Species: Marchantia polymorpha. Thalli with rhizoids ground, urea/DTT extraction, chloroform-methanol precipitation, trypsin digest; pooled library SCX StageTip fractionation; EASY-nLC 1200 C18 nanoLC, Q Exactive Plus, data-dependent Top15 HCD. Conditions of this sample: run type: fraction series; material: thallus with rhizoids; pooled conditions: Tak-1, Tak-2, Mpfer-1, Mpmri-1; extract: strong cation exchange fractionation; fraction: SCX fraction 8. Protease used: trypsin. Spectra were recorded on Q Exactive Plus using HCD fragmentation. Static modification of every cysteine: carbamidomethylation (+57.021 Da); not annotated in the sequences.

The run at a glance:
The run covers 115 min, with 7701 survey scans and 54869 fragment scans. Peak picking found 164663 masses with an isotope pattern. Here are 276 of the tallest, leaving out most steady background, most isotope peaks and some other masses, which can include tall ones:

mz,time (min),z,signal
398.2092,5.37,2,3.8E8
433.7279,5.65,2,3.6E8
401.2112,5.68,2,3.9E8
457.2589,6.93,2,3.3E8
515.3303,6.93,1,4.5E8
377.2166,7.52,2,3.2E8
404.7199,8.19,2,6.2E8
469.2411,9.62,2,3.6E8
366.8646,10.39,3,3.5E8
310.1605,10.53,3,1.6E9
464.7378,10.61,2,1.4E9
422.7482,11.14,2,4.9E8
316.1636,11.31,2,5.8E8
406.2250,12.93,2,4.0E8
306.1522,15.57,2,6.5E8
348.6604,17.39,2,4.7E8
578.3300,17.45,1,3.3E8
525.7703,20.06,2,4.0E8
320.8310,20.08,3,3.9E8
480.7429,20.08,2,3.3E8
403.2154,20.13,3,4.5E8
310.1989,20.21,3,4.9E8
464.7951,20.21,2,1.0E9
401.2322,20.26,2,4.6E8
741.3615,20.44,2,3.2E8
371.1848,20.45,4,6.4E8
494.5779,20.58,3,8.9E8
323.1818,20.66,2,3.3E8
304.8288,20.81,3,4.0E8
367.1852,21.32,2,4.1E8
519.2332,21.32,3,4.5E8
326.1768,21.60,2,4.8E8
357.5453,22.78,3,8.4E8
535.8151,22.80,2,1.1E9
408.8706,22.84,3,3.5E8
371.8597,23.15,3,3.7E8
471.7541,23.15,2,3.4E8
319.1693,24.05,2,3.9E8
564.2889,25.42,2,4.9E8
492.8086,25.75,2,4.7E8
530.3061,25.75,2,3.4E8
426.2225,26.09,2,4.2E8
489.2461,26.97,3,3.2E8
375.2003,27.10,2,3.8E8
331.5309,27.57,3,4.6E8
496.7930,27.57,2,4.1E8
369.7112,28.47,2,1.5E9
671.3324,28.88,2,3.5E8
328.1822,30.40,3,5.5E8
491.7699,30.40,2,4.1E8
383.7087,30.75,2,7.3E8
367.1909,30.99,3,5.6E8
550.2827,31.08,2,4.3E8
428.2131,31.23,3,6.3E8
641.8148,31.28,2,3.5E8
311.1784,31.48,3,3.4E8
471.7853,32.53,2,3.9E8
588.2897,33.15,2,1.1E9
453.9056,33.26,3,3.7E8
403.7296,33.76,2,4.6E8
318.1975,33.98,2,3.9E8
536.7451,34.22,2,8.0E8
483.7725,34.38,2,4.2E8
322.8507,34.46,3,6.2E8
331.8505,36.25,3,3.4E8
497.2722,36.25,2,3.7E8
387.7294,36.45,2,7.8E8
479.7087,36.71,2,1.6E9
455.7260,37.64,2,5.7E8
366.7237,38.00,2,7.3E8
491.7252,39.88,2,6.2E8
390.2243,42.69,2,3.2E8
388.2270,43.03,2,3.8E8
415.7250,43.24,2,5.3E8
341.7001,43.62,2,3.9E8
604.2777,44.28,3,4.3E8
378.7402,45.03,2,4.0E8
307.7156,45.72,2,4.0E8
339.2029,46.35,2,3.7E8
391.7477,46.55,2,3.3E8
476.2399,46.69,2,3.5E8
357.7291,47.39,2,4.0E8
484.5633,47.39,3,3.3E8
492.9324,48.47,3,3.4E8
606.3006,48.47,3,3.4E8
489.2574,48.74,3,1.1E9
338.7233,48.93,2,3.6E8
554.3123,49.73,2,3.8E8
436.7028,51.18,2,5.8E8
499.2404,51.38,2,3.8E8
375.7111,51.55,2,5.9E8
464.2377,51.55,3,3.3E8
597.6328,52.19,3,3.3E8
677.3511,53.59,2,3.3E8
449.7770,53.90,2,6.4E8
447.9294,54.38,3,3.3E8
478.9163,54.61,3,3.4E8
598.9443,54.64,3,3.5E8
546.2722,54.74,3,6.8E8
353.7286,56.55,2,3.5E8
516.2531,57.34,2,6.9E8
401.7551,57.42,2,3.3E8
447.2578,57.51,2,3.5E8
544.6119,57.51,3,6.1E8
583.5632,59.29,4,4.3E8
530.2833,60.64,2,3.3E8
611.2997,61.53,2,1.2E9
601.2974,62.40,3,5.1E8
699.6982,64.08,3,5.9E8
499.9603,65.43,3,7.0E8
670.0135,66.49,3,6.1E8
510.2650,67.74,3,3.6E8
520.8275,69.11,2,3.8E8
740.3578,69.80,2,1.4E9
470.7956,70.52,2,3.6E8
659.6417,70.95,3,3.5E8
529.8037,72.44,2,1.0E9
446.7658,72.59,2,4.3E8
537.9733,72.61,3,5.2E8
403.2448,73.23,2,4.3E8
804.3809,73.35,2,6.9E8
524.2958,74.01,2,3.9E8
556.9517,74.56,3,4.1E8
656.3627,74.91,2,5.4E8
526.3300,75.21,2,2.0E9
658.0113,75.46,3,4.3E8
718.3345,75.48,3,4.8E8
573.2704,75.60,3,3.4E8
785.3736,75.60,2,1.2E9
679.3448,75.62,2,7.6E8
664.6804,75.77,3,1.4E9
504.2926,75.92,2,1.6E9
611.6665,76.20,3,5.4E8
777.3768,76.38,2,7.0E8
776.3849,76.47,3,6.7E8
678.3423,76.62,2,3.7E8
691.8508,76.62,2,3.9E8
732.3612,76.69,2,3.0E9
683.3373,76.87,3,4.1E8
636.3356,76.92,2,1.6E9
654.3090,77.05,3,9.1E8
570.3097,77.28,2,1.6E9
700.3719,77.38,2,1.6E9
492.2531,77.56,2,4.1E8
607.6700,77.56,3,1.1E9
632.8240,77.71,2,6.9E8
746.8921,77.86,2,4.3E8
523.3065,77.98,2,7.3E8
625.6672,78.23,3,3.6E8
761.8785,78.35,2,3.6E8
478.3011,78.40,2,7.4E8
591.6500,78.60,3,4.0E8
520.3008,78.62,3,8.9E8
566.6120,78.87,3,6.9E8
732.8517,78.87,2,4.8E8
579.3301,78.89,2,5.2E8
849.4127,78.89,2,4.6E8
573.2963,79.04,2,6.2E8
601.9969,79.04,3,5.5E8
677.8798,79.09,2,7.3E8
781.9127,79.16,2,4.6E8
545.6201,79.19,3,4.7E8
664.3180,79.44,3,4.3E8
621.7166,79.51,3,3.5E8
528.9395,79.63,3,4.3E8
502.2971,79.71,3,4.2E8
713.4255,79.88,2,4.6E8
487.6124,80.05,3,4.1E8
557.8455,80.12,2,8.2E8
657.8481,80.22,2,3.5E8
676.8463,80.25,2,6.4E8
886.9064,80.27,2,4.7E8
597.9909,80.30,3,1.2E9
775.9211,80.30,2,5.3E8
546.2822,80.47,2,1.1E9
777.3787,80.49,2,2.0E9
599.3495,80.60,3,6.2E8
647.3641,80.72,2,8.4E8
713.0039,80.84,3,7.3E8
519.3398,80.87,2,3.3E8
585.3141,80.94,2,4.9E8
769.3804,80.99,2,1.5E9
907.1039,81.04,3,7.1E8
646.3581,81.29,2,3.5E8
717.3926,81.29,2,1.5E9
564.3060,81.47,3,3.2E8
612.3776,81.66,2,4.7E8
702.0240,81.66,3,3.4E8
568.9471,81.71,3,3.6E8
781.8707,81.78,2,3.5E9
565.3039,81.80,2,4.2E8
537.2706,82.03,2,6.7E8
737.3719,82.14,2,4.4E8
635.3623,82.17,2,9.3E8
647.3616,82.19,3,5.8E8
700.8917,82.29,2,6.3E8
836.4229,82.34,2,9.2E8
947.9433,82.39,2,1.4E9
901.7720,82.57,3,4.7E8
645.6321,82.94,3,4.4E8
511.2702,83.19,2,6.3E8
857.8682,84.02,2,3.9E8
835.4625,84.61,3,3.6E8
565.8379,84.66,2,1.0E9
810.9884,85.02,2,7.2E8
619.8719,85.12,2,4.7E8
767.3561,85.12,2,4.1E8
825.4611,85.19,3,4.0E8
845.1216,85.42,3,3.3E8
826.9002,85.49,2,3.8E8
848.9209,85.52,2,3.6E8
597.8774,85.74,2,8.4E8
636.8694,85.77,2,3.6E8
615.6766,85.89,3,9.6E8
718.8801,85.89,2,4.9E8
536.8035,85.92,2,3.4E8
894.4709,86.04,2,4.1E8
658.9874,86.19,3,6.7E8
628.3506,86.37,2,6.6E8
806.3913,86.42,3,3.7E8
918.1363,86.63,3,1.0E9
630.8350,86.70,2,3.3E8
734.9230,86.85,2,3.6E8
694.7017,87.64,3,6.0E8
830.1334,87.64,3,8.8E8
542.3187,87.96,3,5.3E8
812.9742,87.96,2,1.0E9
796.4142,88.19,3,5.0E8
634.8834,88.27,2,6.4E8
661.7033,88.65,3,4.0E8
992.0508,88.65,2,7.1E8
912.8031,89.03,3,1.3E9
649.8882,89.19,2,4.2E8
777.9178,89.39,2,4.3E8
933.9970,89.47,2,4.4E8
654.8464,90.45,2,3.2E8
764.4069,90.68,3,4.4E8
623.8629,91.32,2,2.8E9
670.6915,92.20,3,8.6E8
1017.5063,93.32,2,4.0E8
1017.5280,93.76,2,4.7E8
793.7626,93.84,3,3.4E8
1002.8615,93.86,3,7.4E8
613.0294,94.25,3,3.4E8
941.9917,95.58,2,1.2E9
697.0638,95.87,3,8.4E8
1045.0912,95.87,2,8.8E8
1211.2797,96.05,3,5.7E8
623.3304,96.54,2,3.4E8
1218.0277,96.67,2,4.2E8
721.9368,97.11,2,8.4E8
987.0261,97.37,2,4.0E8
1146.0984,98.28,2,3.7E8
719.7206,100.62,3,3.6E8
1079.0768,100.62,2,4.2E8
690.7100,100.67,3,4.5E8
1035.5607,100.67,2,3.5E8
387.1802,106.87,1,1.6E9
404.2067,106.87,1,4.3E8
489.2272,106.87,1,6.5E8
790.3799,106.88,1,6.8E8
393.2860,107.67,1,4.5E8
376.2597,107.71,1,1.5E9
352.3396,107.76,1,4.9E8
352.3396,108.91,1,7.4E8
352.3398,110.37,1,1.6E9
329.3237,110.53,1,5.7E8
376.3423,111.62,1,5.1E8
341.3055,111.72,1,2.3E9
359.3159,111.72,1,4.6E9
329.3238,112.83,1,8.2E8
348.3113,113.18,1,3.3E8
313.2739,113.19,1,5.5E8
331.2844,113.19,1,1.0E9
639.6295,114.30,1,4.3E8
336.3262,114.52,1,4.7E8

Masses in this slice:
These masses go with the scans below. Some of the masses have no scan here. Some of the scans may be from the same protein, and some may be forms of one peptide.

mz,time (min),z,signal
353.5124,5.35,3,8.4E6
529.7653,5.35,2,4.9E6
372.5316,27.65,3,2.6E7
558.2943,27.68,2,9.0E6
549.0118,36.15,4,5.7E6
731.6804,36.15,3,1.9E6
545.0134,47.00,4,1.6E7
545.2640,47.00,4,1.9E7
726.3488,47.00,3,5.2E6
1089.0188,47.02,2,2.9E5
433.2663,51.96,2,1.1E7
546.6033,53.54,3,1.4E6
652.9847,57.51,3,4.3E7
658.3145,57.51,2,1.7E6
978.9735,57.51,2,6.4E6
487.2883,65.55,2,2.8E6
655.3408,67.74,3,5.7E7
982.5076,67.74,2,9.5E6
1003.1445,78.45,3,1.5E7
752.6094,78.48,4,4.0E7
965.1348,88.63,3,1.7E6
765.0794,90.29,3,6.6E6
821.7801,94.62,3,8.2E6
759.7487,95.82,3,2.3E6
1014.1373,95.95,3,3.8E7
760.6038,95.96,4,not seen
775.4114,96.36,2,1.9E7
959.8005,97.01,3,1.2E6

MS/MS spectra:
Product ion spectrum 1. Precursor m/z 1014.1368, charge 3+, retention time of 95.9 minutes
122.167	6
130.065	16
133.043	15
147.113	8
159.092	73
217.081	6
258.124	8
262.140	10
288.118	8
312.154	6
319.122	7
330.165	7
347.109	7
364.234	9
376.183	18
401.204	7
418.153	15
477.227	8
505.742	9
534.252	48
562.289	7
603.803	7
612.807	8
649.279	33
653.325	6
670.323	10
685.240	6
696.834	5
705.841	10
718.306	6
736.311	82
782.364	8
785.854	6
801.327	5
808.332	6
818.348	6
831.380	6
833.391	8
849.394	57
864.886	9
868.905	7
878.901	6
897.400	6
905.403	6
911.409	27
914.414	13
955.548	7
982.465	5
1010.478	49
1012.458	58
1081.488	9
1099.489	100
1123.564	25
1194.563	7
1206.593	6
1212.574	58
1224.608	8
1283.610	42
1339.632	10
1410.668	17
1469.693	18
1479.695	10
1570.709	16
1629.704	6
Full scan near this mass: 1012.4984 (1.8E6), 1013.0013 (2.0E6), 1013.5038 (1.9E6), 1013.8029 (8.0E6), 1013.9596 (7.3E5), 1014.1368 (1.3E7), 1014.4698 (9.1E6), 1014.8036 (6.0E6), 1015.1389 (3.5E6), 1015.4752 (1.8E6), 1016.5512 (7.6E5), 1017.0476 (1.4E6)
Labelled peaks:
147.113 y1
262.140 y2
376.183 y3
477.227 y4
534.252 y5
649.279 y6
736.311 y7
849.394 y8
1012.458 y9
1099.489 y10
1212.574 y11
1283.610 y12
1469.693 y13
364.234 b3
653.325 b6
782.364 b7
911.409 b8
1010.478 b9
505.742 b9^2
1123.564 b10
562.289 b10^2
1224.608 b11
612.807 b11^2
1339.632 b12
670.323 b12^2
1410.668 b13
705.841 b13^2
1570.709 b14
785.854 b14^2
878.901 b15^2
914.414 b16^2
718.306 y7-H2O
831.380 y8-H2O
1081.488 y10-H2O
1194.563 y11-H2O
1206.593 b11-H2O
603.803 b11-H2O^2
696.834 b13-H2O^2
905.403 b16-H2O^2
217.081 int. TD
258.124 int. WA
288.118 int. TDA
312.154 int. LTD-H2O
330.165 int. LTD
401.204 int. LTDA
418.153 int. ACW
133.043 imm(C(cam))
159.092 imm(W)
Peptide: LIHSSDEEVLTDACWALSYLSDGTNDK as its M+1 isotope
Estimated probability: 99%

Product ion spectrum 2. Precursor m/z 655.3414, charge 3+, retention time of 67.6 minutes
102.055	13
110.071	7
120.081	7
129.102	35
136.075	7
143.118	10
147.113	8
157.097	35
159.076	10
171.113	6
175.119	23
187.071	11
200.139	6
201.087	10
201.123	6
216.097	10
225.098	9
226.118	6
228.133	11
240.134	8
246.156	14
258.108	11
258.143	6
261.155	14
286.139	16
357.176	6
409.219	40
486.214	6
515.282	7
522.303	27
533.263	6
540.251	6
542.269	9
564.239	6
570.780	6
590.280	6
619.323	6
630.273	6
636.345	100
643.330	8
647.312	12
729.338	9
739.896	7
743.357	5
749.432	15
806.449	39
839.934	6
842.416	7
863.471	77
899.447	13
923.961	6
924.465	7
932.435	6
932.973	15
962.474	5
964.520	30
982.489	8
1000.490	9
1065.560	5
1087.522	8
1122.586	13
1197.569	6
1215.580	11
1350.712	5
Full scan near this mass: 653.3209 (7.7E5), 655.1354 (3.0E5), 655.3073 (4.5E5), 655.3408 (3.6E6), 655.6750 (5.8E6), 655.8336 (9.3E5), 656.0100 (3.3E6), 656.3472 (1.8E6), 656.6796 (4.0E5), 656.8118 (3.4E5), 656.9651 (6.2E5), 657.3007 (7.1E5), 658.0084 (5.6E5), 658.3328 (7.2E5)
Labelled peaks:
175.119 y1
246.156 y2
409.219 y3
522.303 y4
636.345 y5
749.432 y6
806.449 y7
863.471 y8
964.520 y9
1065.560 y10
1122.586 y11
739.896 y14^2
839.934 y16^2
932.973 y18^2
157.097 b2
286.139 b3
357.176 b4
486.214 b5
729.338 b7
842.416 b8
899.447 b9
1000.490 b10
1215.580 b13
619.323 y5-NH3
923.961 y18-H2O^2
924.465 y18-NH3^2
982.489 b10-H2O
542.269 b11-H2O^2
570.780 b12-H2O^2
1197.569 b13-H2O
129.102 a2
258.143 a3
143.118 int. LG-CO
159.076 int. GT
171.113 int. LG
187.071 int. GE
200.139 int. IN-CO
201.087 int. EA
216.097 int. TGG
228.133 int. IN
258.108 int. GEA
102.055 imm(E)
136.075 imm(Y)
Peptide: VGEAEKDLGTTGGINLYAR
Estimated probability: 99%

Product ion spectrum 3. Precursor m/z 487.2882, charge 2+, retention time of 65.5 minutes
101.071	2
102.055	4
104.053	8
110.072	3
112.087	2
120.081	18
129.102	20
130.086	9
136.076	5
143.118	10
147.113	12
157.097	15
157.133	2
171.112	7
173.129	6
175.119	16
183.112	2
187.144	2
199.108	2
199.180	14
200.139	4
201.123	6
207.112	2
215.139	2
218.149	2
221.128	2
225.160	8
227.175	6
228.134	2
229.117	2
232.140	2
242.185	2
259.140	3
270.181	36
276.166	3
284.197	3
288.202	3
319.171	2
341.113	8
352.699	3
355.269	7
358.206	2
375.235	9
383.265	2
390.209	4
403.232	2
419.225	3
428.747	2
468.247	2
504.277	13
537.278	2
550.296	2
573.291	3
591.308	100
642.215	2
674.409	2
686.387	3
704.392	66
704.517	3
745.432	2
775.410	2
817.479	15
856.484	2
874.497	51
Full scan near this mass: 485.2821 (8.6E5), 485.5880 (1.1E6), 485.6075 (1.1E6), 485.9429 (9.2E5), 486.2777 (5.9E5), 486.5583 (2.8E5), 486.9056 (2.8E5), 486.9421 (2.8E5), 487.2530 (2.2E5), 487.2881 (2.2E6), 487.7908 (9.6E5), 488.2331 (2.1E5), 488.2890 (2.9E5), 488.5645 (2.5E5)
Labelled peaks:
175.119 y1
276.166 y2
375.235 y3
504.277 y4
591.308 y5
704.392 y6
352.699 y6^2
817.479 y7
874.497 y8
157.097 b2
270.181 b3
383.265 b4
259.140 y2-NH3
358.206 y3-NH3
686.387 y6-H2O
856.484 y8-H2O
428.747 y8-H2O^2
129.102 a2
242.185 a3
355.269 a4
143.118 int. GL-CO
171.112 int. GL
173.129 int. LS-CO
183.112 int. LS-H2O
199.180 int. LL-CO
201.123 int. LS
227.175 int. LL
229.117 int. EV
284.197 int. GLL
102.055 imm(E)
112.087 imm(R-NH3)
Peptide: VGLLSEVTR
Estimated probability: 99%

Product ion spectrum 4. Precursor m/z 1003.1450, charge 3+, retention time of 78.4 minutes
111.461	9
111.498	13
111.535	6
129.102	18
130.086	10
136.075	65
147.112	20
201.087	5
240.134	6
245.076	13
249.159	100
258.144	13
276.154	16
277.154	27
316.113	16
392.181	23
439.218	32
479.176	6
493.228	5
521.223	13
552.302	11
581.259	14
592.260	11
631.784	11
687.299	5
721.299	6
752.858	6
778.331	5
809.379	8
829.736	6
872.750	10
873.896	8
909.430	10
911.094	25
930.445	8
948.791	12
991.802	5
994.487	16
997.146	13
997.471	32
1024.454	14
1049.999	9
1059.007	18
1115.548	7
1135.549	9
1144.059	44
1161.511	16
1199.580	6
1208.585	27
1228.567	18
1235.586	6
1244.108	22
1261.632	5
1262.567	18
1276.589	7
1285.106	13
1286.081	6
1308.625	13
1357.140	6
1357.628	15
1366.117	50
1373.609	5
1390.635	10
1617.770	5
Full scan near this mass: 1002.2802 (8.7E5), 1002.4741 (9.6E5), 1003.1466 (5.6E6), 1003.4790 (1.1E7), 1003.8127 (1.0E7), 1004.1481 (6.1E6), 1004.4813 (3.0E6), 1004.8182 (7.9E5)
Labelled peaks:
147.112 y1
276.154 y2
439.218 y3
552.302 y4
909.430 y7
1024.454 y8
1161.511 y9
581.259 y9^2
1262.567 y10
631.784 y10^2
1390.635 y11
809.379 y13^2
873.896 y14^2
930.445 y15^2
994.487 y16^2
1059.007 y17^2
1115.548 y18^2
1144.059 y19^2
1208.585 y20^2
1244.108 y21^2
1308.625 y22^2
872.750 y22^3
1366.117 y23^2
911.094 y23^3
948.791 y24^3
277.154 b2
392.181 b3
521.223 b4
592.260 b5
721.299 b6
778.331 b7
1261.632 b11
752.858 b13^2
1049.999 b18^2
1228.567 b21^2
1285.106 b22^2
129.102 y1-H2O
130.086 y1-NH3
258.144 y2-H2O
1373.609 y11-NH3
687.299 y11-NH3^2
1135.549 y19-NH3^2
1199.580 y20-H2O^2
1235.586 y21-NH3^2
1357.140 y23-H2O^2
1276.589 b22-NH3^2
1357.628 b23-H2O^2
249.159 a2
493.228 a4
997.146 p-H2O^3
997.471 p-NH3^3
201.087 int. EA
245.076 int. DE
316.113 int. DEA
136.075 imm(Y)
Peptide: YIDEAEGLEKIENLQTHDNNEIYEK
Estimated probability: 99%

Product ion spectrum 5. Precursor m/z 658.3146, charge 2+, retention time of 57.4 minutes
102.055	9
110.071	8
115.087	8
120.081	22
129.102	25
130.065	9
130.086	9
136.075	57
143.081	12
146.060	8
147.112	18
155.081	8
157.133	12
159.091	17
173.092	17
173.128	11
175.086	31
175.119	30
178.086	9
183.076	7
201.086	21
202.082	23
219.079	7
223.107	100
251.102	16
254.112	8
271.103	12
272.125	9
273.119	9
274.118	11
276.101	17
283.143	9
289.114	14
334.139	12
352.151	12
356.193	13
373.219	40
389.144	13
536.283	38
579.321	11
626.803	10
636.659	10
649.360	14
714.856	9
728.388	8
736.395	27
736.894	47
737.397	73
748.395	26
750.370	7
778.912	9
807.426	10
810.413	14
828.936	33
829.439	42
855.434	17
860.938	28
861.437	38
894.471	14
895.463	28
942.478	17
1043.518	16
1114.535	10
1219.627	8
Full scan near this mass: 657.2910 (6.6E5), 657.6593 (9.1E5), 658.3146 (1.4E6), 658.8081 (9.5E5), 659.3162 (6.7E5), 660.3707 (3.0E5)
Labelled peaks:
147.112 y1
855.434 y8
942.478 y9
1043.518 y10
1114.535 y11
202.082 b2
273.119 b3
129.102 y1-H2O
130.086 y1-NH3
110.071 imm(H)
Peptide: SNATSGGTHDQIK
Estimated probability: 60%

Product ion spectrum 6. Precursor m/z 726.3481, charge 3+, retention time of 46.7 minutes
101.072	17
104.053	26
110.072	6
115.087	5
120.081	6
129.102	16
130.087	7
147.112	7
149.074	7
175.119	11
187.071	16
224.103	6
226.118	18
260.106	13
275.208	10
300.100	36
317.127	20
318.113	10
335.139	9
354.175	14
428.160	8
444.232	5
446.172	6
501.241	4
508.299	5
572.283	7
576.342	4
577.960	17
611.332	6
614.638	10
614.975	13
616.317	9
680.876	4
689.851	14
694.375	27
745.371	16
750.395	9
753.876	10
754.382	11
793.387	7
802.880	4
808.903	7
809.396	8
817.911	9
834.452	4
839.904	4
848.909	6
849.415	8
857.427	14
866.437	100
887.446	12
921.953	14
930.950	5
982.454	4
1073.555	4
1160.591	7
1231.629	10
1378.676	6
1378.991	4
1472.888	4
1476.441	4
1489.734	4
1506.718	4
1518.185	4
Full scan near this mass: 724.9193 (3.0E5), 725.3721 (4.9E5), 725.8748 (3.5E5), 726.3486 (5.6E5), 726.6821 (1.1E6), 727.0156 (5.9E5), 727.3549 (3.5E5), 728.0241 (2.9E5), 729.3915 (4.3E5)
Labelled peaks:
147.112 y1
275.208 y2
576.342 y5
750.395 y7
887.446 y8
444.232 y8^2
1073.555 y10
1160.591 y11
1231.629 y12
616.317 y12^2
689.851 y13^2
753.876 y14^2
817.911 y15^2
866.437 y16^2
187.071 b2
318.113 b3
446.172 b4
129.102 y1-H2O
130.087 y1-NH3
572.283 y11-NH3^2
1489.734 y14-NH3
745.371 y14-NH3^2
808.903 y15-H2O^2
809.396 y15-NH3^2
857.427 y16-H2O^2
921.953 y17-NH3^2
300.100 b3-H2O
428.160 b4-H2O
226.118 int. QP
260.106 int. MQ
317.127 int. GMQ
354.175 int. QPQ
501.241 int. PQQF
101.072 imm(Q)
104.053 imm(M)
110.072 imm(H)
120.081 imm(F)
754.382 y14^2 M+1
Peptide: EGMQPQQFASSVHSSATEKK
Estimated probability: 99%

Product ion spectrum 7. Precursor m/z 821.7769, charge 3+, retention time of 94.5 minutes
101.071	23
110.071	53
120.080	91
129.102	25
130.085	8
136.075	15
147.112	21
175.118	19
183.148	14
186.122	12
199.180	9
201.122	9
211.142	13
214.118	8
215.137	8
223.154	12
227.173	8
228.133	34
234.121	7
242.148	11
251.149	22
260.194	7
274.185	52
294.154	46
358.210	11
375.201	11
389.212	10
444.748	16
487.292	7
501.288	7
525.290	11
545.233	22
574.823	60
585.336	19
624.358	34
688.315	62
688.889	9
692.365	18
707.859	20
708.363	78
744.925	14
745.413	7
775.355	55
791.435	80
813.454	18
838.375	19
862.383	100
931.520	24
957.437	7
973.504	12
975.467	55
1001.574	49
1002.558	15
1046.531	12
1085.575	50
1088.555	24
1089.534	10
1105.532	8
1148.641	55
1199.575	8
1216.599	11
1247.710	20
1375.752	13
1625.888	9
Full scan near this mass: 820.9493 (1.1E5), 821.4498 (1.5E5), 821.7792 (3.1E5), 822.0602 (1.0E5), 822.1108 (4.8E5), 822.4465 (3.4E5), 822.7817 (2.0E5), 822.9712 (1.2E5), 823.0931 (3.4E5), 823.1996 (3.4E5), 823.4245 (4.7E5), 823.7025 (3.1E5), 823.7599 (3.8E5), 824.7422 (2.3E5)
Labelled peaks:
175.118 y1
274.185 y2
389.212 y3
688.315 y6
775.355 y7
862.383 y8
975.467 y9
1088.555 y10
1216.599 y11
692.365 b7
791.435 b8
444.748 b9^2
1001.574 b10
501.288 b10^2
1148.641 b11
574.823 b11^2
1247.710 b12
624.358 b12^2
1375.752 b13
744.925 b14^2
1199.575 y11-NH3
183.148 int. PI-CO
199.180 int. LL-CO
201.122 int. LS
211.142 int. PI
227.173 int. LL
228.133 int. VQ
242.148 int. QL
358.210 int. PIF
375.201 int. FVQ
585.336 int. PIFVQ
101.071 imm(Q)
110.071 imm(H)
120.080 imm(F)
Peptide: VVIDHGAVPIFVQLLSSPSDDVR
Estimated probability: 99%

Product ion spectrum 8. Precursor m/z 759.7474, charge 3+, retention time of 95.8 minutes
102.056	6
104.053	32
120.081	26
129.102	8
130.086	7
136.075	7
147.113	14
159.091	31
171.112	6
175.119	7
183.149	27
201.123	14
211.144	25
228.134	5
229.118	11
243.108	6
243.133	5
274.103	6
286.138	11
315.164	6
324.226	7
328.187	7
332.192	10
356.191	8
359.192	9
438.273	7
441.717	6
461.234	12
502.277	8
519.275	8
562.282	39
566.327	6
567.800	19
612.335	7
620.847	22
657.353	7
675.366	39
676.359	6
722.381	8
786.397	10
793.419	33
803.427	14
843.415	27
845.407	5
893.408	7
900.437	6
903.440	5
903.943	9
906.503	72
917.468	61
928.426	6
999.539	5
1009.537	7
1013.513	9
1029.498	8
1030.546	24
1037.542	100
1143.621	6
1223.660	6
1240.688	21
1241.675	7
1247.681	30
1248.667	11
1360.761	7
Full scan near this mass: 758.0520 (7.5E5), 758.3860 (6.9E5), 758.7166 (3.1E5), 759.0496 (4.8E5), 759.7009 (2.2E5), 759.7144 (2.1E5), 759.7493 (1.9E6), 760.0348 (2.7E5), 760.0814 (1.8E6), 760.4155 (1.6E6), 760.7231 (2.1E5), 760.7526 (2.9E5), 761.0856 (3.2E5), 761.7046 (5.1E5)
Labelled peaks:
147.113 y1
332.192 y3
461.234 y4
562.282 y5
675.366 y6
803.427 y7
917.468 y8
1030.546 y9
1240.688 y11
620.847 y11^2
229.118 b2
328.187 b3
722.381 b7
793.419 b8
906.503 b9
1037.542 b10
519.275 b10^2
567.800 b11^2
1247.681 b12
1360.761 b13
129.102 y1-H2O
130.086 y1-NH3
315.164 y3-NH3
657.353 y6-H2O
786.397 y7-NH3
900.437 y8-NH3
1223.660 y11-NH3
612.335 y11-NH3^2
201.123 a2
183.149 int. PL-CO
211.144 int. PL
228.134 int. LN
243.108 int. NQ
324.226 int. PLL
356.191 int. LNQ
438.273 int. PLLN
566.327 int. PLLNQ
102.056 imm(E)
104.053 imm(M)
Peptide: DLVLSHGALMPLLNQLTENAK
Estimated probability: 99%

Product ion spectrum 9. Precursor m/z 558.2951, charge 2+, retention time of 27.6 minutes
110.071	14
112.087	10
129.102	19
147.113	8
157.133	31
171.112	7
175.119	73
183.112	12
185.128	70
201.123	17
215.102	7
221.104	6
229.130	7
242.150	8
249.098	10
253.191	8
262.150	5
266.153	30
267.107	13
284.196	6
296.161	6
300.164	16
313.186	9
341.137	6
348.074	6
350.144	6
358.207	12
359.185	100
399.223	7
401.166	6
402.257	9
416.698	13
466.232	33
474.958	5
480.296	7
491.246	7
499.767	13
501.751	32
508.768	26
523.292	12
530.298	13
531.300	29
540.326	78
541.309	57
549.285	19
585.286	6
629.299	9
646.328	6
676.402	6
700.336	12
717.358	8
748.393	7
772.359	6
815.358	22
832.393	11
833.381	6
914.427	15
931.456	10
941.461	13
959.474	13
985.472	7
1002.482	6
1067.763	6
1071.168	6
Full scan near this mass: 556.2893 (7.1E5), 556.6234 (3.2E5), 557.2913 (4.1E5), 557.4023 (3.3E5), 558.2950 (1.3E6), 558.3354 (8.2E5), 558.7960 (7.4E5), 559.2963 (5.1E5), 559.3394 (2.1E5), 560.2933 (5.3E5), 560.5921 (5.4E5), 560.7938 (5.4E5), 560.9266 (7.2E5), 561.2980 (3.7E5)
Labelled peaks:
175.119 y1
402.257 y3
531.300 y4
646.328 y5
717.358 y6
359.185 y6^2
832.393 y7
416.698 y7^2
931.456 y8
466.232 y8^2
501.751 y9^2
185.128 b2
284.196 b3
399.223 b4
585.286 b6
941.461 b9
629.299 y5-NH3
700.336 y6-NH3
815.358 y7-NH3
914.427 y8-NH3
985.472 y9-NH3
157.133 a2
549.285 p-H2O^2
171.112 int. AV
215.102 int. VD
401.166 int. VDAD
112.087 imm(R-NH3)
Peptide: LAVDADEARR
Estimated probability: 99%

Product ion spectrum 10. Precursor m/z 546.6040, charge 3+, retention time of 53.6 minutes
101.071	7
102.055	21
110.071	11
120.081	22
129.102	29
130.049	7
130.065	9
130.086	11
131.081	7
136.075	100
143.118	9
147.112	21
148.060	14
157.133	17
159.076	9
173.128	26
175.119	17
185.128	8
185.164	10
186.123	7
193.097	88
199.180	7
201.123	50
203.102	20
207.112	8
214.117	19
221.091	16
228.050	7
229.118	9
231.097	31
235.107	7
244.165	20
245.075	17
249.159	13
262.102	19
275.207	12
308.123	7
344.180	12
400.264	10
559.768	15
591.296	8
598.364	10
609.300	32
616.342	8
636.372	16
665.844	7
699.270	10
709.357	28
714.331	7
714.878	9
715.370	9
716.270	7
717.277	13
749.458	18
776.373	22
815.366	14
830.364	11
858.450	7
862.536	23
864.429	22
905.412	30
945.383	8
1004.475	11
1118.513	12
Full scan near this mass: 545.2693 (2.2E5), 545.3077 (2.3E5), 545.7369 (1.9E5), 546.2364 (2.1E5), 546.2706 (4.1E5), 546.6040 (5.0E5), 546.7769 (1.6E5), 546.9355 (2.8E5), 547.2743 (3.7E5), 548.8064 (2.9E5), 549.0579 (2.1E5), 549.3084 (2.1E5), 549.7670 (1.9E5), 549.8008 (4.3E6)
Labelled peaks:
147.112 y1
244.165 y2
400.264 y3
616.342 y5
776.373 y6
905.412 y7
1004.475 y8
1118.513 y9
559.768 y9^2
609.300 y10^2
665.844 y11^2
709.357 y12^2
221.091 b2
308.123 b3
129.102 y1-H2O
130.086 y1-NH3
715.370 b7-H2O
193.097 a2
173.128 int. SI-CO
186.123 int. VN-CO
201.123 int. SI
214.117 int. VN
229.118 int. VE
102.055 imm(E)
136.075 imm(Y)
Peptide: GYSIVNVECTDRPK
Estimated probability: 99%

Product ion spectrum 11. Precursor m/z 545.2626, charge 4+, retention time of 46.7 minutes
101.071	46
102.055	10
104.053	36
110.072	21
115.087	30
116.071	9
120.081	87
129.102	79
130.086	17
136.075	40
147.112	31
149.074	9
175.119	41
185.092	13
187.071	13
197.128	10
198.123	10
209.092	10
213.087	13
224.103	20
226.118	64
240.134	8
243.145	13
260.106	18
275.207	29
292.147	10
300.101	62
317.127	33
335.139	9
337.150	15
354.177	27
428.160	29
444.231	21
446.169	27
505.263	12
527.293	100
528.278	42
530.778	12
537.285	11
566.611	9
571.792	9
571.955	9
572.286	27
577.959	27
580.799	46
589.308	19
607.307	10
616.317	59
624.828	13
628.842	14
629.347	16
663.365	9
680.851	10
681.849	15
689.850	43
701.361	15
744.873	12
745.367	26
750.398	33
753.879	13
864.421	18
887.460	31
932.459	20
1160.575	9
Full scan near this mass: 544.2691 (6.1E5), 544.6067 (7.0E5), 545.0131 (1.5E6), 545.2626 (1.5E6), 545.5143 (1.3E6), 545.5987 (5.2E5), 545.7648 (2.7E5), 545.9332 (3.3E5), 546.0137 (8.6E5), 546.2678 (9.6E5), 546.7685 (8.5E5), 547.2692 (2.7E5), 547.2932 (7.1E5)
Labelled peaks:
147.112 y1
275.207 y2
663.365 y6
750.398 y7
887.460 y8
444.231 y8^2
537.285 y10^2
580.799 y11^2
616.317 y12^2
689.850 y13^2
753.879 y14^2
577.959 y16^3
187.071 b2
446.169 b4
129.102 y1-H2O
130.086 y1-NH3
528.278 y10-H2O^2
571.792 y11-H2O^2
572.286 y11-NH3^2
607.307 y12-H2O^2
680.851 y13-H2O^2
744.873 y14-H2O^2
745.367 y14-NH3^2
300.101 b3-H2O
428.160 b4-H2O
102.055 a1
198.123 int. QP-CO
226.118 int. QP
260.106 int. MQ
317.127 int. GMQ
354.177 int. QPQ
101.071 imm(Q)
104.053 imm(M)
110.072 imm(H)
120.081 imm(F)
Peptide: EGMQPQQFASSVHSSATEKK as its M+1 isotope
Estimated probability: 99%

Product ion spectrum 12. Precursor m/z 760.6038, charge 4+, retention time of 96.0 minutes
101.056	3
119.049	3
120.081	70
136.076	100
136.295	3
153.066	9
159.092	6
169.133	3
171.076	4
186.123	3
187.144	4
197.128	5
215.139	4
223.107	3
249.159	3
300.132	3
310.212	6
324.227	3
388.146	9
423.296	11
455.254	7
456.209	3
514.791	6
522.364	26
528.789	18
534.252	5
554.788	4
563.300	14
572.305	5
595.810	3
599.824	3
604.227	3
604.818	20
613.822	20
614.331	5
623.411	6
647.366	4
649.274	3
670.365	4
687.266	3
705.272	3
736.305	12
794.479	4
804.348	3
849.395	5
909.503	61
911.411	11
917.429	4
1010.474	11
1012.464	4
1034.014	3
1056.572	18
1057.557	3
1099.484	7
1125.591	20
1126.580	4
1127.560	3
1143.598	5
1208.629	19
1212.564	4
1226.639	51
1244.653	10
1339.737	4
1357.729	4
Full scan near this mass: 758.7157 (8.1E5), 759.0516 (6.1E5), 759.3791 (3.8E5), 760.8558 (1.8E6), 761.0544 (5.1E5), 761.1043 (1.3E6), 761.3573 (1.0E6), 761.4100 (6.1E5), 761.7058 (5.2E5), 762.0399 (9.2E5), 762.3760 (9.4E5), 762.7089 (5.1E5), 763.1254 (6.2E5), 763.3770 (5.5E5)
Labelled peaks:
534.252 y5
649.274 y6
736.305 y7
849.395 y8
1012.464 y9
1099.484 y10
1212.564 y11
911.411 b8
456.209 b8^2
1010.474 b9
388.146 int. DGTN
136.076 imm(Y)
159.092 imm(W)
Peptide: LIHSSDEEVLTDACWALSYLSDGTNDK
Estimated probability: 90%

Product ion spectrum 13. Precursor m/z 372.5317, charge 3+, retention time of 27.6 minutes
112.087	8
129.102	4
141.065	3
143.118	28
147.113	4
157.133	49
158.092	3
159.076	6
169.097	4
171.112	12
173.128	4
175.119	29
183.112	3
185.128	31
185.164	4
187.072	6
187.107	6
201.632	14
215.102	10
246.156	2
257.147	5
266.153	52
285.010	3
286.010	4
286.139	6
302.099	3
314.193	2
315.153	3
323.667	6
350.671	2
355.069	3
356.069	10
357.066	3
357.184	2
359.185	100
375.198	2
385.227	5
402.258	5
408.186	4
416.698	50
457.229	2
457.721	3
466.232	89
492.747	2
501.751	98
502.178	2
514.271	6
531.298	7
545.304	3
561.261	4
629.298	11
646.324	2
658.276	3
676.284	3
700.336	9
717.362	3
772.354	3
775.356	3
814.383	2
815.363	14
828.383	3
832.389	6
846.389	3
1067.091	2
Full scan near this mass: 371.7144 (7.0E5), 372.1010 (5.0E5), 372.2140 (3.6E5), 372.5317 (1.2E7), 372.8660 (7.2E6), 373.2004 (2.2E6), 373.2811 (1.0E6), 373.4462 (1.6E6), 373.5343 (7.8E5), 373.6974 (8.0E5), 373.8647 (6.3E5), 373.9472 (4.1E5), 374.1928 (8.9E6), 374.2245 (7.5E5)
Same neutral mass as scan 9, in a different charge state and at about the same time. Shared peaks include scan 9's y4, y5, y6, y6^2, y7, y7^2, y8^2 and y9^2.
Labelled peaks:
175.119 y1
402.258 y3
201.632 y3^2
531.298 y4
266.153 y4^2
646.324 y5
323.667 y5^2
717.362 y6
359.185 y6^2
832.389 y7
416.698 y7^2
466.232 y8^2
501.751 y9^2
185.128 b2
158.092 y1-NH3
314.193 y2-NH3
385.227 y3-NH3
514.271 y4-NH3
257.147 y4-H2O^2
629.298 y5-NH3
315.153 y5-NH3^2
700.336 y6-NH3
350.671 y6-NH3^2
814.383 y7-H2O
815.363 y7-NH3
408.186 y7-NH3^2
457.229 y8-H2O^2
457.721 y8-NH3^2
492.747 y9-H2O^2
157.133 a2
143.118 int. AV-CO
159.076 int. DA-CO
171.112 int. AV
187.072 int. DA
187.107 int. VD-CO
215.102 int. VD
286.139 int. AVD
302.099 int. DAD
357.184 int. EAR
112.087 imm(R-NH3)
Peptide: LAVDADEARR
Estimated probability: 99%

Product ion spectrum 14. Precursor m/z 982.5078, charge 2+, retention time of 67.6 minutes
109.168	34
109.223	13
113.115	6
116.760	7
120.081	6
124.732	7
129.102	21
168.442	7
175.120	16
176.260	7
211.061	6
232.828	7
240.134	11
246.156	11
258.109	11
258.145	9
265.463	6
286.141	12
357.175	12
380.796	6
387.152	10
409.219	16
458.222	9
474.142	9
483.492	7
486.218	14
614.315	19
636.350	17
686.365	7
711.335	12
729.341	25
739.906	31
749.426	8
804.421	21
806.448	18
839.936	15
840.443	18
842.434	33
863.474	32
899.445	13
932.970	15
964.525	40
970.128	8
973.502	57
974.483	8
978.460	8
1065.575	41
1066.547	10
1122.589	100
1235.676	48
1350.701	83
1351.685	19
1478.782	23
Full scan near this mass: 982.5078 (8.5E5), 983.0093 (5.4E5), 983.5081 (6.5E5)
The same neutral mass as scan 2, at another charge and at about the same time. Recurring here: that scan's y7, y8, y9, y10, y11, y14^2, y16^2 and y18^2.
Labelled peaks:
175.120 y1
246.156 y2
409.219 y3
636.350 y5
749.426 y6
806.448 y7
863.474 y8
964.525 y9
1065.575 y10
1122.589 y11
1235.676 y12
1350.701 y13
1478.782 y14
739.906 y14^2
804.421 y15^2
839.936 y16^2
932.970 y18^2
286.141 b3
357.175 b4
486.218 b5
614.315 b6
729.341 b7
842.434 b8
899.445 b9
711.335 b7-H2O
129.102 a2
258.145 a3
458.222 a5
973.502 p-H2O^2
258.109 int. GEA
387.152 int. GEAE
840.443 y16^2 M+1
Peptide: VGEAEKDLGTTGGINLYAR
Estimated probability: 99%

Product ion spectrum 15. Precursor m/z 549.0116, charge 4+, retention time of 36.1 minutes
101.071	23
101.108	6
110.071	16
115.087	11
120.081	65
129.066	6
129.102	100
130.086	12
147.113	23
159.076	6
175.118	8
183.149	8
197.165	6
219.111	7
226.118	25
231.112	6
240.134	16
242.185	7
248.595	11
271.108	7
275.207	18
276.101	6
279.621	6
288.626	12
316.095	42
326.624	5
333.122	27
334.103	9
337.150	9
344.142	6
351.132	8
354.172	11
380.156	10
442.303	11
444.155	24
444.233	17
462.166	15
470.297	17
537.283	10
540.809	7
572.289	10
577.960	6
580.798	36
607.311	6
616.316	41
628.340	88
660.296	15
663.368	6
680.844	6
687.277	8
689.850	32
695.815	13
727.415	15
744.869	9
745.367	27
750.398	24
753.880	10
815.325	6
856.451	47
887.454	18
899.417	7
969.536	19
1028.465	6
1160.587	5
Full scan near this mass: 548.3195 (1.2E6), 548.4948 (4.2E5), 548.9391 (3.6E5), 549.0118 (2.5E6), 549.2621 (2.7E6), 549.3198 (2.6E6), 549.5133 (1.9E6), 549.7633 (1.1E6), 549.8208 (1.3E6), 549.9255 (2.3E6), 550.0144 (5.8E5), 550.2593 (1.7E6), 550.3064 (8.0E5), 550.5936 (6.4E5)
Relative to scan 6, the neutral mass is about 15.99 Da heavier. Recurring here: scan 6's y2, y7, y8, y8^2, y11, y12^2, y13^2 and y14^2. Shifted by that mass: that scan's b3 to 334.103, b4 to 462.166.
Labelled peaks:
147.113 y1
275.207 y2
663.368 y6
750.398 y7
887.454 y8
444.233 y8^2
537.283 y10^2
1160.587 y11
580.798 y11^2
616.316 y12^2
689.850 y13^2
753.880 y14^2
577.960 y16^3
334.103 b3
462.166 b4
687.277 b6
129.102 y1-H2O
130.086 y1-NH3
572.289 y11-NH3^2
607.311 y12-H2O^2
680.844 y13-H2O^2
744.869 y14-H2O^2
745.367 y14-NH3^2
316.095 b3-H2O
444.155 b4-H2O
159.076 a2
219.111 int. FA
226.118 int. QP
276.101 int. M[Oxidation]Q
333.122 int. GM[Oxidation]Q
101.071 imm(Q)
101.108 imm(K)
110.071 imm(H)
120.081 imm(F)
Peptide: EGM[Oxidation]QPQQFASSVHSSATEKK
Estimated probability: 99%

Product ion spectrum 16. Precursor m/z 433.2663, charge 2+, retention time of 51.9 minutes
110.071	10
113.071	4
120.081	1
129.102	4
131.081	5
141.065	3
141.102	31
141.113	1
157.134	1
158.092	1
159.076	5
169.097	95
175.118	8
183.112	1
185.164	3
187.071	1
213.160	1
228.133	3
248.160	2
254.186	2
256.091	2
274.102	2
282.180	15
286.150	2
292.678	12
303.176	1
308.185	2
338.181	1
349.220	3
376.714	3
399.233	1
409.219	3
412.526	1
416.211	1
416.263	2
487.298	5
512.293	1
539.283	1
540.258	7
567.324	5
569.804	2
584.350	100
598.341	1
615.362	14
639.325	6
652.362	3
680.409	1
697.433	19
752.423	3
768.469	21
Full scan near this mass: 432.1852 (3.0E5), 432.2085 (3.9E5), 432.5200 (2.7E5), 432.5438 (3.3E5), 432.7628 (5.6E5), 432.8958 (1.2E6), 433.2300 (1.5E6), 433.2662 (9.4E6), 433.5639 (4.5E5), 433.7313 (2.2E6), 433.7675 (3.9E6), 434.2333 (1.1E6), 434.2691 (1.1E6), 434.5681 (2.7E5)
Labelled peaks:
175.118 y1
303.176 y2
416.263 y3
487.298 y4
584.350 y5
292.678 y5^2
697.433 y6
349.220 y6^2
768.469 y7
169.097 b2
282.180 b3
158.092 y1-NH3
286.150 y2-NH3
399.233 y3-NH3
567.324 y5-NH3
680.409 y6-NH3
141.102 a2
254.186 a3
Peptide: PALPALQR
Estimated probability: 99%

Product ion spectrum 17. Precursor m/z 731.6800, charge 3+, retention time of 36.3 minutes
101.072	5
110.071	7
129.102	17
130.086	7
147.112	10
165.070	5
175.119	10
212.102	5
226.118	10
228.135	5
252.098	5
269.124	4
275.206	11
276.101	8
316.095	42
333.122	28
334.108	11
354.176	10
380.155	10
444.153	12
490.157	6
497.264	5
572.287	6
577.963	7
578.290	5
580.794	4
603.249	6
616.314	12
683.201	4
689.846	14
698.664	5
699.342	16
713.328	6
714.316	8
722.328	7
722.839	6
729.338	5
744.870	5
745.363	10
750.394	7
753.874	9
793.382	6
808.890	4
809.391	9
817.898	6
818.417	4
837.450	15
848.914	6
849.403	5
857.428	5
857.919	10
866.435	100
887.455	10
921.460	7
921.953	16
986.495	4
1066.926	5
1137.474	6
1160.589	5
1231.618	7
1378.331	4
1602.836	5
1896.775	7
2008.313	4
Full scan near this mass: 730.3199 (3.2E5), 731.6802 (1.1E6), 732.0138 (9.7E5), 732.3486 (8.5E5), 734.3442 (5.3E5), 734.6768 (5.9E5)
Same neutral mass as scan 15, at another charge and at about the same time. The peaks in common include that scan's y2, y7, y8, y11, y11^2, y12^2, y13^2 and y14^2.
Labelled peaks:
147.112 y1
275.206 y2
750.394 y7
887.455 y8
1160.589 y11
580.794 y11^2
1231.618 y12
616.314 y12^2
689.846 y13^2
753.874 y14^2
817.898 y15^2
866.435 y16^2
334.108 b3
722.328 b13^2
129.102 y1-H2O
130.086 y1-NH3
572.287 y11-NH3^2
744.870 y14-H2O^2
745.363 y14-NH3^2
808.890 y15-H2O^2
809.391 y15-NH3^2
857.428 y16-H2O^2
857.919 y16-NH3^2
921.460 y17-H2O^2
921.953 y17-NH3^2
316.095 b3-H2O
444.153 b4-H2O
226.118 int. QP
276.101 int. M[Oxidation]Q
333.122 int. GM[Oxidation]Q
354.176 int. QPQ
101.072 imm(Q)
110.071 imm(H)
Peptide: EGM[Oxidation]QPQQFASSVHSSATEKK
Estimated probability: 99%

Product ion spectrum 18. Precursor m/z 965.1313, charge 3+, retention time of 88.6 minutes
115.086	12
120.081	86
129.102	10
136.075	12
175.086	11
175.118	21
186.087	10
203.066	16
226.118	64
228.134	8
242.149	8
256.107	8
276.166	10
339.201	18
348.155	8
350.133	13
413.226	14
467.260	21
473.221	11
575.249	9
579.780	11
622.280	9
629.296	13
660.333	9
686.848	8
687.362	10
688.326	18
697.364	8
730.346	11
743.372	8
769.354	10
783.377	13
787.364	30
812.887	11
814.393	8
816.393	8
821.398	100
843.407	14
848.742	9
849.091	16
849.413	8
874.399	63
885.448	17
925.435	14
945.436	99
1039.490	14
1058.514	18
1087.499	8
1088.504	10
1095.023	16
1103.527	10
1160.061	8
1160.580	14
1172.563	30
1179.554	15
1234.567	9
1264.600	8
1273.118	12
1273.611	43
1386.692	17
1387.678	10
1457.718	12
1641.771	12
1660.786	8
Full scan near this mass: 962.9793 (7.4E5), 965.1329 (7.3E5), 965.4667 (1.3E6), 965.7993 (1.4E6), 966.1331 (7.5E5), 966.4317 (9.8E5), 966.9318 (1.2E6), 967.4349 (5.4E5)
Labelled peaks:
175.118 y1
276.166 y2
413.226 y3
629.296 y5
730.346 y6
787.364 y7
874.399 y8
945.436 y9
473.221 y9^2
1058.514 y10
1172.563 y11
1273.611 y12
1386.692 y13
1457.718 y14
1039.490 y19^2
1103.527 y20^2
1160.061 y21^2
203.066 b2
350.133 b3
575.249 b5
688.326 b6
816.393 b7
1234.567 b11
769.354 y7-H2O
821.398 y15-H2O^2
1095.023 y20-NH3^2
660.333 a6
226.118 int. PQ
228.134 int. NI
242.149 int. QL
339.201 int. PQL
348.155 int. FEA
467.260 int. PQLQ
743.372 int. PQLQFE
120.081 imm(F)
Peptide: SDFPQLQFEAAW[Oxidation]ALTNIASGTSEHTR
Estimated probability: 75%

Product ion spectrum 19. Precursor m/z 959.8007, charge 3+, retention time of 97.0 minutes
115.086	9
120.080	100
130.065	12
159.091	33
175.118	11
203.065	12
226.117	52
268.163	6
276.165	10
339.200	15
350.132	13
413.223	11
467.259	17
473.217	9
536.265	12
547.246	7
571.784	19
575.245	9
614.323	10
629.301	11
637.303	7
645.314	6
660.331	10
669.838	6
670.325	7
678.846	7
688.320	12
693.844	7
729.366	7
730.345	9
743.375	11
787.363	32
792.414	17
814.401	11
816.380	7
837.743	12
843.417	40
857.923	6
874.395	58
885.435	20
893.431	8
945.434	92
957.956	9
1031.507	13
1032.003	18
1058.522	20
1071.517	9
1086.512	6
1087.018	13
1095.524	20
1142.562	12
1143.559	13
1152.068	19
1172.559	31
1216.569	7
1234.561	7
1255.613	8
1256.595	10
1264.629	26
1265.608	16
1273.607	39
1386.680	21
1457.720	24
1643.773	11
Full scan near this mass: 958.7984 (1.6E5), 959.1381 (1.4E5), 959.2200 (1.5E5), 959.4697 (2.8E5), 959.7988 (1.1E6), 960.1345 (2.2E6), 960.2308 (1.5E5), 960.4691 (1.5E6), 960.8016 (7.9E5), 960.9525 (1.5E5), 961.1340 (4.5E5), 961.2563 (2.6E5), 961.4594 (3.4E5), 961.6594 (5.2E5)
Labelled peaks:
175.118 y1
276.165 y2
413.223 y3
629.301 y5
730.345 y6
787.363 y7
874.395 y8
945.434 y9
473.217 y9^2
1058.522 y10
1172.559 y11
1273.607 y12
637.303 y12^2
1386.680 y13
693.844 y13^2
1457.720 y14
729.366 y14^2
1643.773 y15
857.923 y16^2
893.431 y17^2
957.956 y18^2
1031.507 y19^2
1095.524 y20^2
1152.068 y21^2
1264.629 y23^2
843.417 y23^3
203.065 b2
350.132 b3
575.245 b5
688.320 b6
816.380 b7
1234.561 b11
1255.613 y12-H2O
1256.595 y12-NH3
1086.512 y20-H2O^2
1087.018 y20-NH3^2
1143.559 y21-NH3^2
670.325 b6-H2O
1216.569 b11-H2O
547.246 a5
660.331 a6
226.117 int. PQ
339.200 int. PQL
467.259 int. PQLQ
614.323 int. PQLQF
120.080 imm(F)
159.091 imm(W)
1032.003 y19^2 M+1
Peptide: SDFPQLQFEAAWALTNIASGTSEHTR
Estimated probability: 99%

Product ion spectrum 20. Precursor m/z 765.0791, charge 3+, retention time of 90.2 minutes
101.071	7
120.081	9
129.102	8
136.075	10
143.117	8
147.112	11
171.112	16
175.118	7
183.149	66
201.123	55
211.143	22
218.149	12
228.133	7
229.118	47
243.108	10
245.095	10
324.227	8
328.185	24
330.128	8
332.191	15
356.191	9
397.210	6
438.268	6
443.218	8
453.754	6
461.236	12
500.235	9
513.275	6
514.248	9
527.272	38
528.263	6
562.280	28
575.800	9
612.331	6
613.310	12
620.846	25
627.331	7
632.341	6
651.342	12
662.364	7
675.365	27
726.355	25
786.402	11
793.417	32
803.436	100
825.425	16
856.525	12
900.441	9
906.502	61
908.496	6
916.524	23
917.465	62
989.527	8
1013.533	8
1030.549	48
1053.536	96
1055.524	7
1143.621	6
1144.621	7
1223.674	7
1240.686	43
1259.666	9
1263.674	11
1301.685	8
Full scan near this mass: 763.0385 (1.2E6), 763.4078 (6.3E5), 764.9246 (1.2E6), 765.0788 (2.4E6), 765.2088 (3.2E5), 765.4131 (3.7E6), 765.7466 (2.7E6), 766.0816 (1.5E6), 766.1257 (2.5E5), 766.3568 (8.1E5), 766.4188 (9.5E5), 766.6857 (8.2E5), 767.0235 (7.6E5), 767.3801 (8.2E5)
Compared with scan 8, this peptide measures about 16.00 Da heavier. Shared peaks include that scan's y3, y4, y5, y6, y8, y9, y11 and y11^2. Shifted by that mass, divided by the ion's charge: that scan's b10 to 1053.536, b10^2 to 527.272, b11^2 to 575.800, b12 to 1263.674.
Labelled peaks:
147.112 y1
218.149 y2
332.191 y3
461.236 y4
562.280 y5
675.365 y6
917.465 y8
1030.549 y9
1240.686 y11
620.846 y11^2
229.118 b2
328.185 b3
793.417 b8
397.210 b8^2
906.502 b9
453.754 b9^2
1053.536 b10
527.272 b10^2
575.800 b11^2
1263.674 b12
632.341 b12^2
129.102 y1-H2O
786.402 y7-NH3
900.441 y8-NH3
612.331 y11-NH3^2
201.123 a2
183.149 int. PL-CO
211.143 int. PL
228.133 int. LN
243.108 int. NQ
245.095 int. M[Oxidation]P
324.227 int. PLL
356.191 int. LNQ
438.268 int. PLLN
101.071 imm(Q)
Peptide: DLVLSHGALM[Oxidation]PLLNQLTENAK
Estimated probability: 99%
Probable co-eluting peptide: AVVDDILPPSFLSR/2 at m/z 764.92, with b2 171.112, y1 175.118, b5 500.235, y7 803.436, y8 916.524, y11 1259.666

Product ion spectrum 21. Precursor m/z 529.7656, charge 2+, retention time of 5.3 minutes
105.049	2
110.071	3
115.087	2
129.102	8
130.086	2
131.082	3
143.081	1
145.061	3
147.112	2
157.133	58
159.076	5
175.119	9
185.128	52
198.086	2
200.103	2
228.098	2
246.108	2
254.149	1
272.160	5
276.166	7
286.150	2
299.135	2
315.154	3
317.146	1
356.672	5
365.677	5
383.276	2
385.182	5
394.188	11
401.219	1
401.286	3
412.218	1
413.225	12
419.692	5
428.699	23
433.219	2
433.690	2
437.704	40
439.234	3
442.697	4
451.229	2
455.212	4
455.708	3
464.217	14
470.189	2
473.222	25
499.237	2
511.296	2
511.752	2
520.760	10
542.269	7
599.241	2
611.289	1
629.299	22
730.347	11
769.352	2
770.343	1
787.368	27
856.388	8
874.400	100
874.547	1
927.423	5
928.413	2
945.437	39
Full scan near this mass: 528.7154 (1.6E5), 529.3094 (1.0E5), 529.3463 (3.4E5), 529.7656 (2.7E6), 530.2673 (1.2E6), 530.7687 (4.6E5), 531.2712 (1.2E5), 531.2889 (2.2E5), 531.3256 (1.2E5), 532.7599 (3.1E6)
Relative to scan 19, the neutral mass is about 1818.86 Da lighter. The peaks in common include that scan's y2, y3, y5, y6, y7, y8, y9 and y9^2.
Labelled peaks:
175.119 y1
276.166 y2
413.225 y3
542.269 y4
629.299 y5
315.154 y5^2
730.347 y6
365.677 y6^2
787.368 y7
394.188 y7^2
874.400 y8
437.704 y8^2
945.437 y9
473.222 y9^2
185.128 b2
272.160 b3
611.289 y5-H2O
356.672 y6-H2O^2
769.352 y7-H2O
770.343 y7-NH3
385.182 y7-H2O^2
856.388 y8-H2O
428.699 y8-H2O^2
927.423 y9-H2O
928.413 y9-NH3
464.217 y9-H2O^2
254.149 b3-H2O
412.218 b5-H2O
157.133 a2
520.760 p-H2O^2
131.082 int. AS-CO
145.061 int. SG
159.076 int. AS
228.098 int. SGT-H2O
246.108 int. SGT
317.146 int. ASGT
110.071 imm(H)
Peptide: IASGTSEHTR
Estimated probability: 99%

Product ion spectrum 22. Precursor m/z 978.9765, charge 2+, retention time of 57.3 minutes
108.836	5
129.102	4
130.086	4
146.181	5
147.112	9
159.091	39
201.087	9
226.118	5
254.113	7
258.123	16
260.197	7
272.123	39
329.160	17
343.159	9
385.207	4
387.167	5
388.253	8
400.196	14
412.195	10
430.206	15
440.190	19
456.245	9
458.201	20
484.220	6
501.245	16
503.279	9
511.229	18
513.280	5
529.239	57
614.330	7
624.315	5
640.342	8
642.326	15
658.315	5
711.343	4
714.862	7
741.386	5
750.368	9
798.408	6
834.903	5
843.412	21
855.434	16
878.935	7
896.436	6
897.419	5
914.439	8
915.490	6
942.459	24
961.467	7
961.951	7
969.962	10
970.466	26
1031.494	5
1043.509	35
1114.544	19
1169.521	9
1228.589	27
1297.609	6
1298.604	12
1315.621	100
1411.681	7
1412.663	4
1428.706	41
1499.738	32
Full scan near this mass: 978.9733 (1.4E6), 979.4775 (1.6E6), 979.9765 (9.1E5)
Labelled peaks:
147.112 y1
260.197 y2
388.253 y3
503.279 y4
640.342 y5
741.386 y6
798.408 y7
855.434 y8
942.459 y9
1043.509 y10
1114.544 y11
1228.589 y12
1315.621 y13
658.315 y13^2
1428.706 y14
714.862 y14^2
1499.738 y15
750.368 y15^2
878.935 y17^2
201.087 b2
272.123 b3
458.201 b4
529.239 b5
642.326 b6
843.412 b8
914.439 b9
129.102 y1-H2O
130.086 y1-NH3
1297.609 y13-H2O
1298.604 y13-NH3
1411.681 y14-NH3
834.903 y16-NH3^2
254.113 b3-H2O
440.190 b4-H2O
511.229 b5-H2O
624.315 b6-H2O
711.343 b7-H2O
896.436 b9-H2O
897.419 b9-NH3
430.206 a4
501.245 a5
614.330 a6
969.962 p-H2O^2
970.466 p-NH3^2
258.123 int. AW
329.160 int. AAW
400.196 int. AAWA
159.091 imm(W)
Peptide: EAAWAISNATSGGTHDQIK
Estimated probability: 99%

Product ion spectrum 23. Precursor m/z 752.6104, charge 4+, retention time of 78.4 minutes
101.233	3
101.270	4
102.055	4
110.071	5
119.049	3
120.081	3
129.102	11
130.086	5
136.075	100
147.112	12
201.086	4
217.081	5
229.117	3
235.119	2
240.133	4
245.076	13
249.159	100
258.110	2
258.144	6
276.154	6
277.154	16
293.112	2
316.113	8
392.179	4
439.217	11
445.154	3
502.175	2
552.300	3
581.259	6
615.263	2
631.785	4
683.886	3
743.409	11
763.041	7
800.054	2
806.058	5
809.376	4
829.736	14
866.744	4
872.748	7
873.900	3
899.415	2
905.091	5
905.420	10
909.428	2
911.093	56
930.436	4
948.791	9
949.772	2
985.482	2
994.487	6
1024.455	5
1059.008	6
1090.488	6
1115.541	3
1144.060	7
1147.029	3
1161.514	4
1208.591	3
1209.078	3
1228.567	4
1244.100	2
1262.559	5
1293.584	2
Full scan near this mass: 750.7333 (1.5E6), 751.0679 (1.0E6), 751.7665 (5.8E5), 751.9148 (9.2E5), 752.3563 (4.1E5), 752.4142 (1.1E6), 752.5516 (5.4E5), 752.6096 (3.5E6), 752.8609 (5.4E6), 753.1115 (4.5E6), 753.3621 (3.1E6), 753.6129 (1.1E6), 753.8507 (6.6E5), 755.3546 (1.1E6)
Same neutral mass as scan 4, at another charge and at about the same time. The peaks in common include scan 4's y17^2, y18^2, y19^2, y20^2, y21^2, y22^3, y23^3 and y24^3.
Labelled peaks:
147.112 y1
276.154 y2
439.217 y3
552.300 y4
909.428 y7
1024.455 y8
1161.514 y9
581.259 y9^2
1262.559 y10
631.785 y10^2
809.376 y13^2
873.900 y14^2
930.436 y15^2
994.487 y16^2
1059.008 y17^2
1115.541 y18^2
1144.060 y19^2
763.041 y19^3
1208.591 y20^2
806.058 y20^3
1244.100 y21^2
829.736 y21^3
872.748 y22^3
911.093 y23^3
948.791 y24^3
277.154 b2
392.179 b3
1228.567 b21^2
129.102 y1-H2O
130.086 y1-NH3
258.144 y2-H2O
985.482 y16-H2O^2
249.159 a2
201.086 int. EA
217.081 int. DE-CO
229.117 int. ID
245.076 int. DE
258.110 int. AEG
293.112 int. YE
316.113 int. DEA
445.154 int. DEAE
102.055 imm(E)
110.071 imm(H)
136.075 imm(Y)
Peptide: YIDEAEGLEKIENLQTHDNNEIYEK
Estimated probability: 99%

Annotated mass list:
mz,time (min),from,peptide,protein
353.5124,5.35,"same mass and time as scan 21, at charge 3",IASGTSEHTR,Importin subunit alpha (A0A176VIB3)
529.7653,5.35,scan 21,IASGTSEHTR,Importin subunit alpha (A0A176VIB3)
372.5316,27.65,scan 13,LAVDADEARR,Importin subunit alpha (A0A176VIB3)
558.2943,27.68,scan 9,LAVDADEARR,Importin subunit alpha (A0A176VIB3)
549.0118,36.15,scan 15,EGM[Oxidation]QPQQFASSVHSSATEKK,Importin subunit alpha (A0A176VIB3)
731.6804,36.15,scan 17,EGM[Oxidation]QPQQFASSVHSSATEKK,Importin subunit alpha (A0A176VIB3)
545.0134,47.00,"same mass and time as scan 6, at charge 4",EGMQPQQFASSVHSSATEKK,Importin subunit alpha (A0A176VIB3)
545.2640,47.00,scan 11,EGMQPQQFASSVHSSATEKK as its M+1 isotope,Importin subunit alpha (A0A176VIB3)
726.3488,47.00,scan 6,EGMQPQQFASSVHSSATEKK,Importin subunit alpha (A0A176VIB3)
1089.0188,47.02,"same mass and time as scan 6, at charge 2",EGMQPQQFASSVHSSATEKK,Importin subunit alpha (A0A176VIB3)
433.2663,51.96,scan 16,PALPALQR,Importin subunit alpha (A0A176VIB3)
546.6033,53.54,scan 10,GYSIVNVECTDRPK,ACT domain-containing protein (A0A176VXT0)
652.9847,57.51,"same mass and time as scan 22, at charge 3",EAAWAISNATSGGTHDQIK,Importin subunit alpha (A0A176VIB3)
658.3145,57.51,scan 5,SNATSGGTHDQIK (uncertain),"Importin subunit alpha (A0A176VIB3), if the peptide is right"
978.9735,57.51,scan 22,EAAWAISNATSGGTHDQIK,Importin subunit alpha (A0A176VIB3)
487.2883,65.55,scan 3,VGLLSEVTR,ACT domain-containing protein (A0A176VXT0)
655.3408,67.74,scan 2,VGEAEKDLGTTGGINLYAR,Importin subunit alpha (A0A176VIB3)
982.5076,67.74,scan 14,VGEAEKDLGTTGGINLYAR,Importin subunit alpha (A0A176VIB3)
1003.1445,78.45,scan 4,YIDEAEGLEKIENLQTHDNNEIYEK,Importin subunit alpha (A0A176VIB3)
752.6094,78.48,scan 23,YIDEAEGLEKIENLQTHDNNEIYEK,Importin subunit alpha (A0A176VIB3)
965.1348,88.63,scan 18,SDFPQLQFEAAW[Oxidation]ALTNIASGTSEHTR (uncertain),"Importin subunit alpha (A0A176VIB3), if the peptide is right"
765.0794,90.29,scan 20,DLVLSHGALM[Oxidation]PLLNQLTENAK,Importin subunit alpha (A0A176VIB3)
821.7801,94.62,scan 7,VVIDHGAVPIFVQLLSSPSDDVR,Importin subunit alpha (A0A176VIB3)
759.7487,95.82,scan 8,DLVLSHGALMPLLNQLTENAK,Importin subunit alpha (A0A176VIB3)
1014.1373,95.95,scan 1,LIHSSDEEVLTDACWALSYLSDGTNDK as its M+1 isotope,Importin subunit alpha (A0A176VIB3)
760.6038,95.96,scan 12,LIHSSDEEVLTDACWALSYLSDGTNDK,Importin subunit alpha (A0A176VIB3)
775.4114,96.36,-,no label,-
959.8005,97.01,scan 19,SDFPQLQFEAAWALTNIASGTSEHTR,Importin subunit alpha (A0A176VIB3)

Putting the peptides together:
- Scans 1, 2, 4, 6, 7, 8, 9, 11, 12, 13, 14, 15, 16, 17, 19, 20, 21, 22 and 23: 11 peptides of Importin subunit alpha (AXG93_154s1720, A0A176VIB3). These scans cover residues 18-27, 51-70, 127-175, 194-214, 242-276, 388-406 and 442-485 of its 531 residues. Scans 5 and 18 may belong here too.
- Scans 3 and 10: 2 peptides of ACT domain-containing protein (AXG93_1163s1170, A0A176VXT0). These scans cover residues 273-286 and 363-371 of its 473 residues.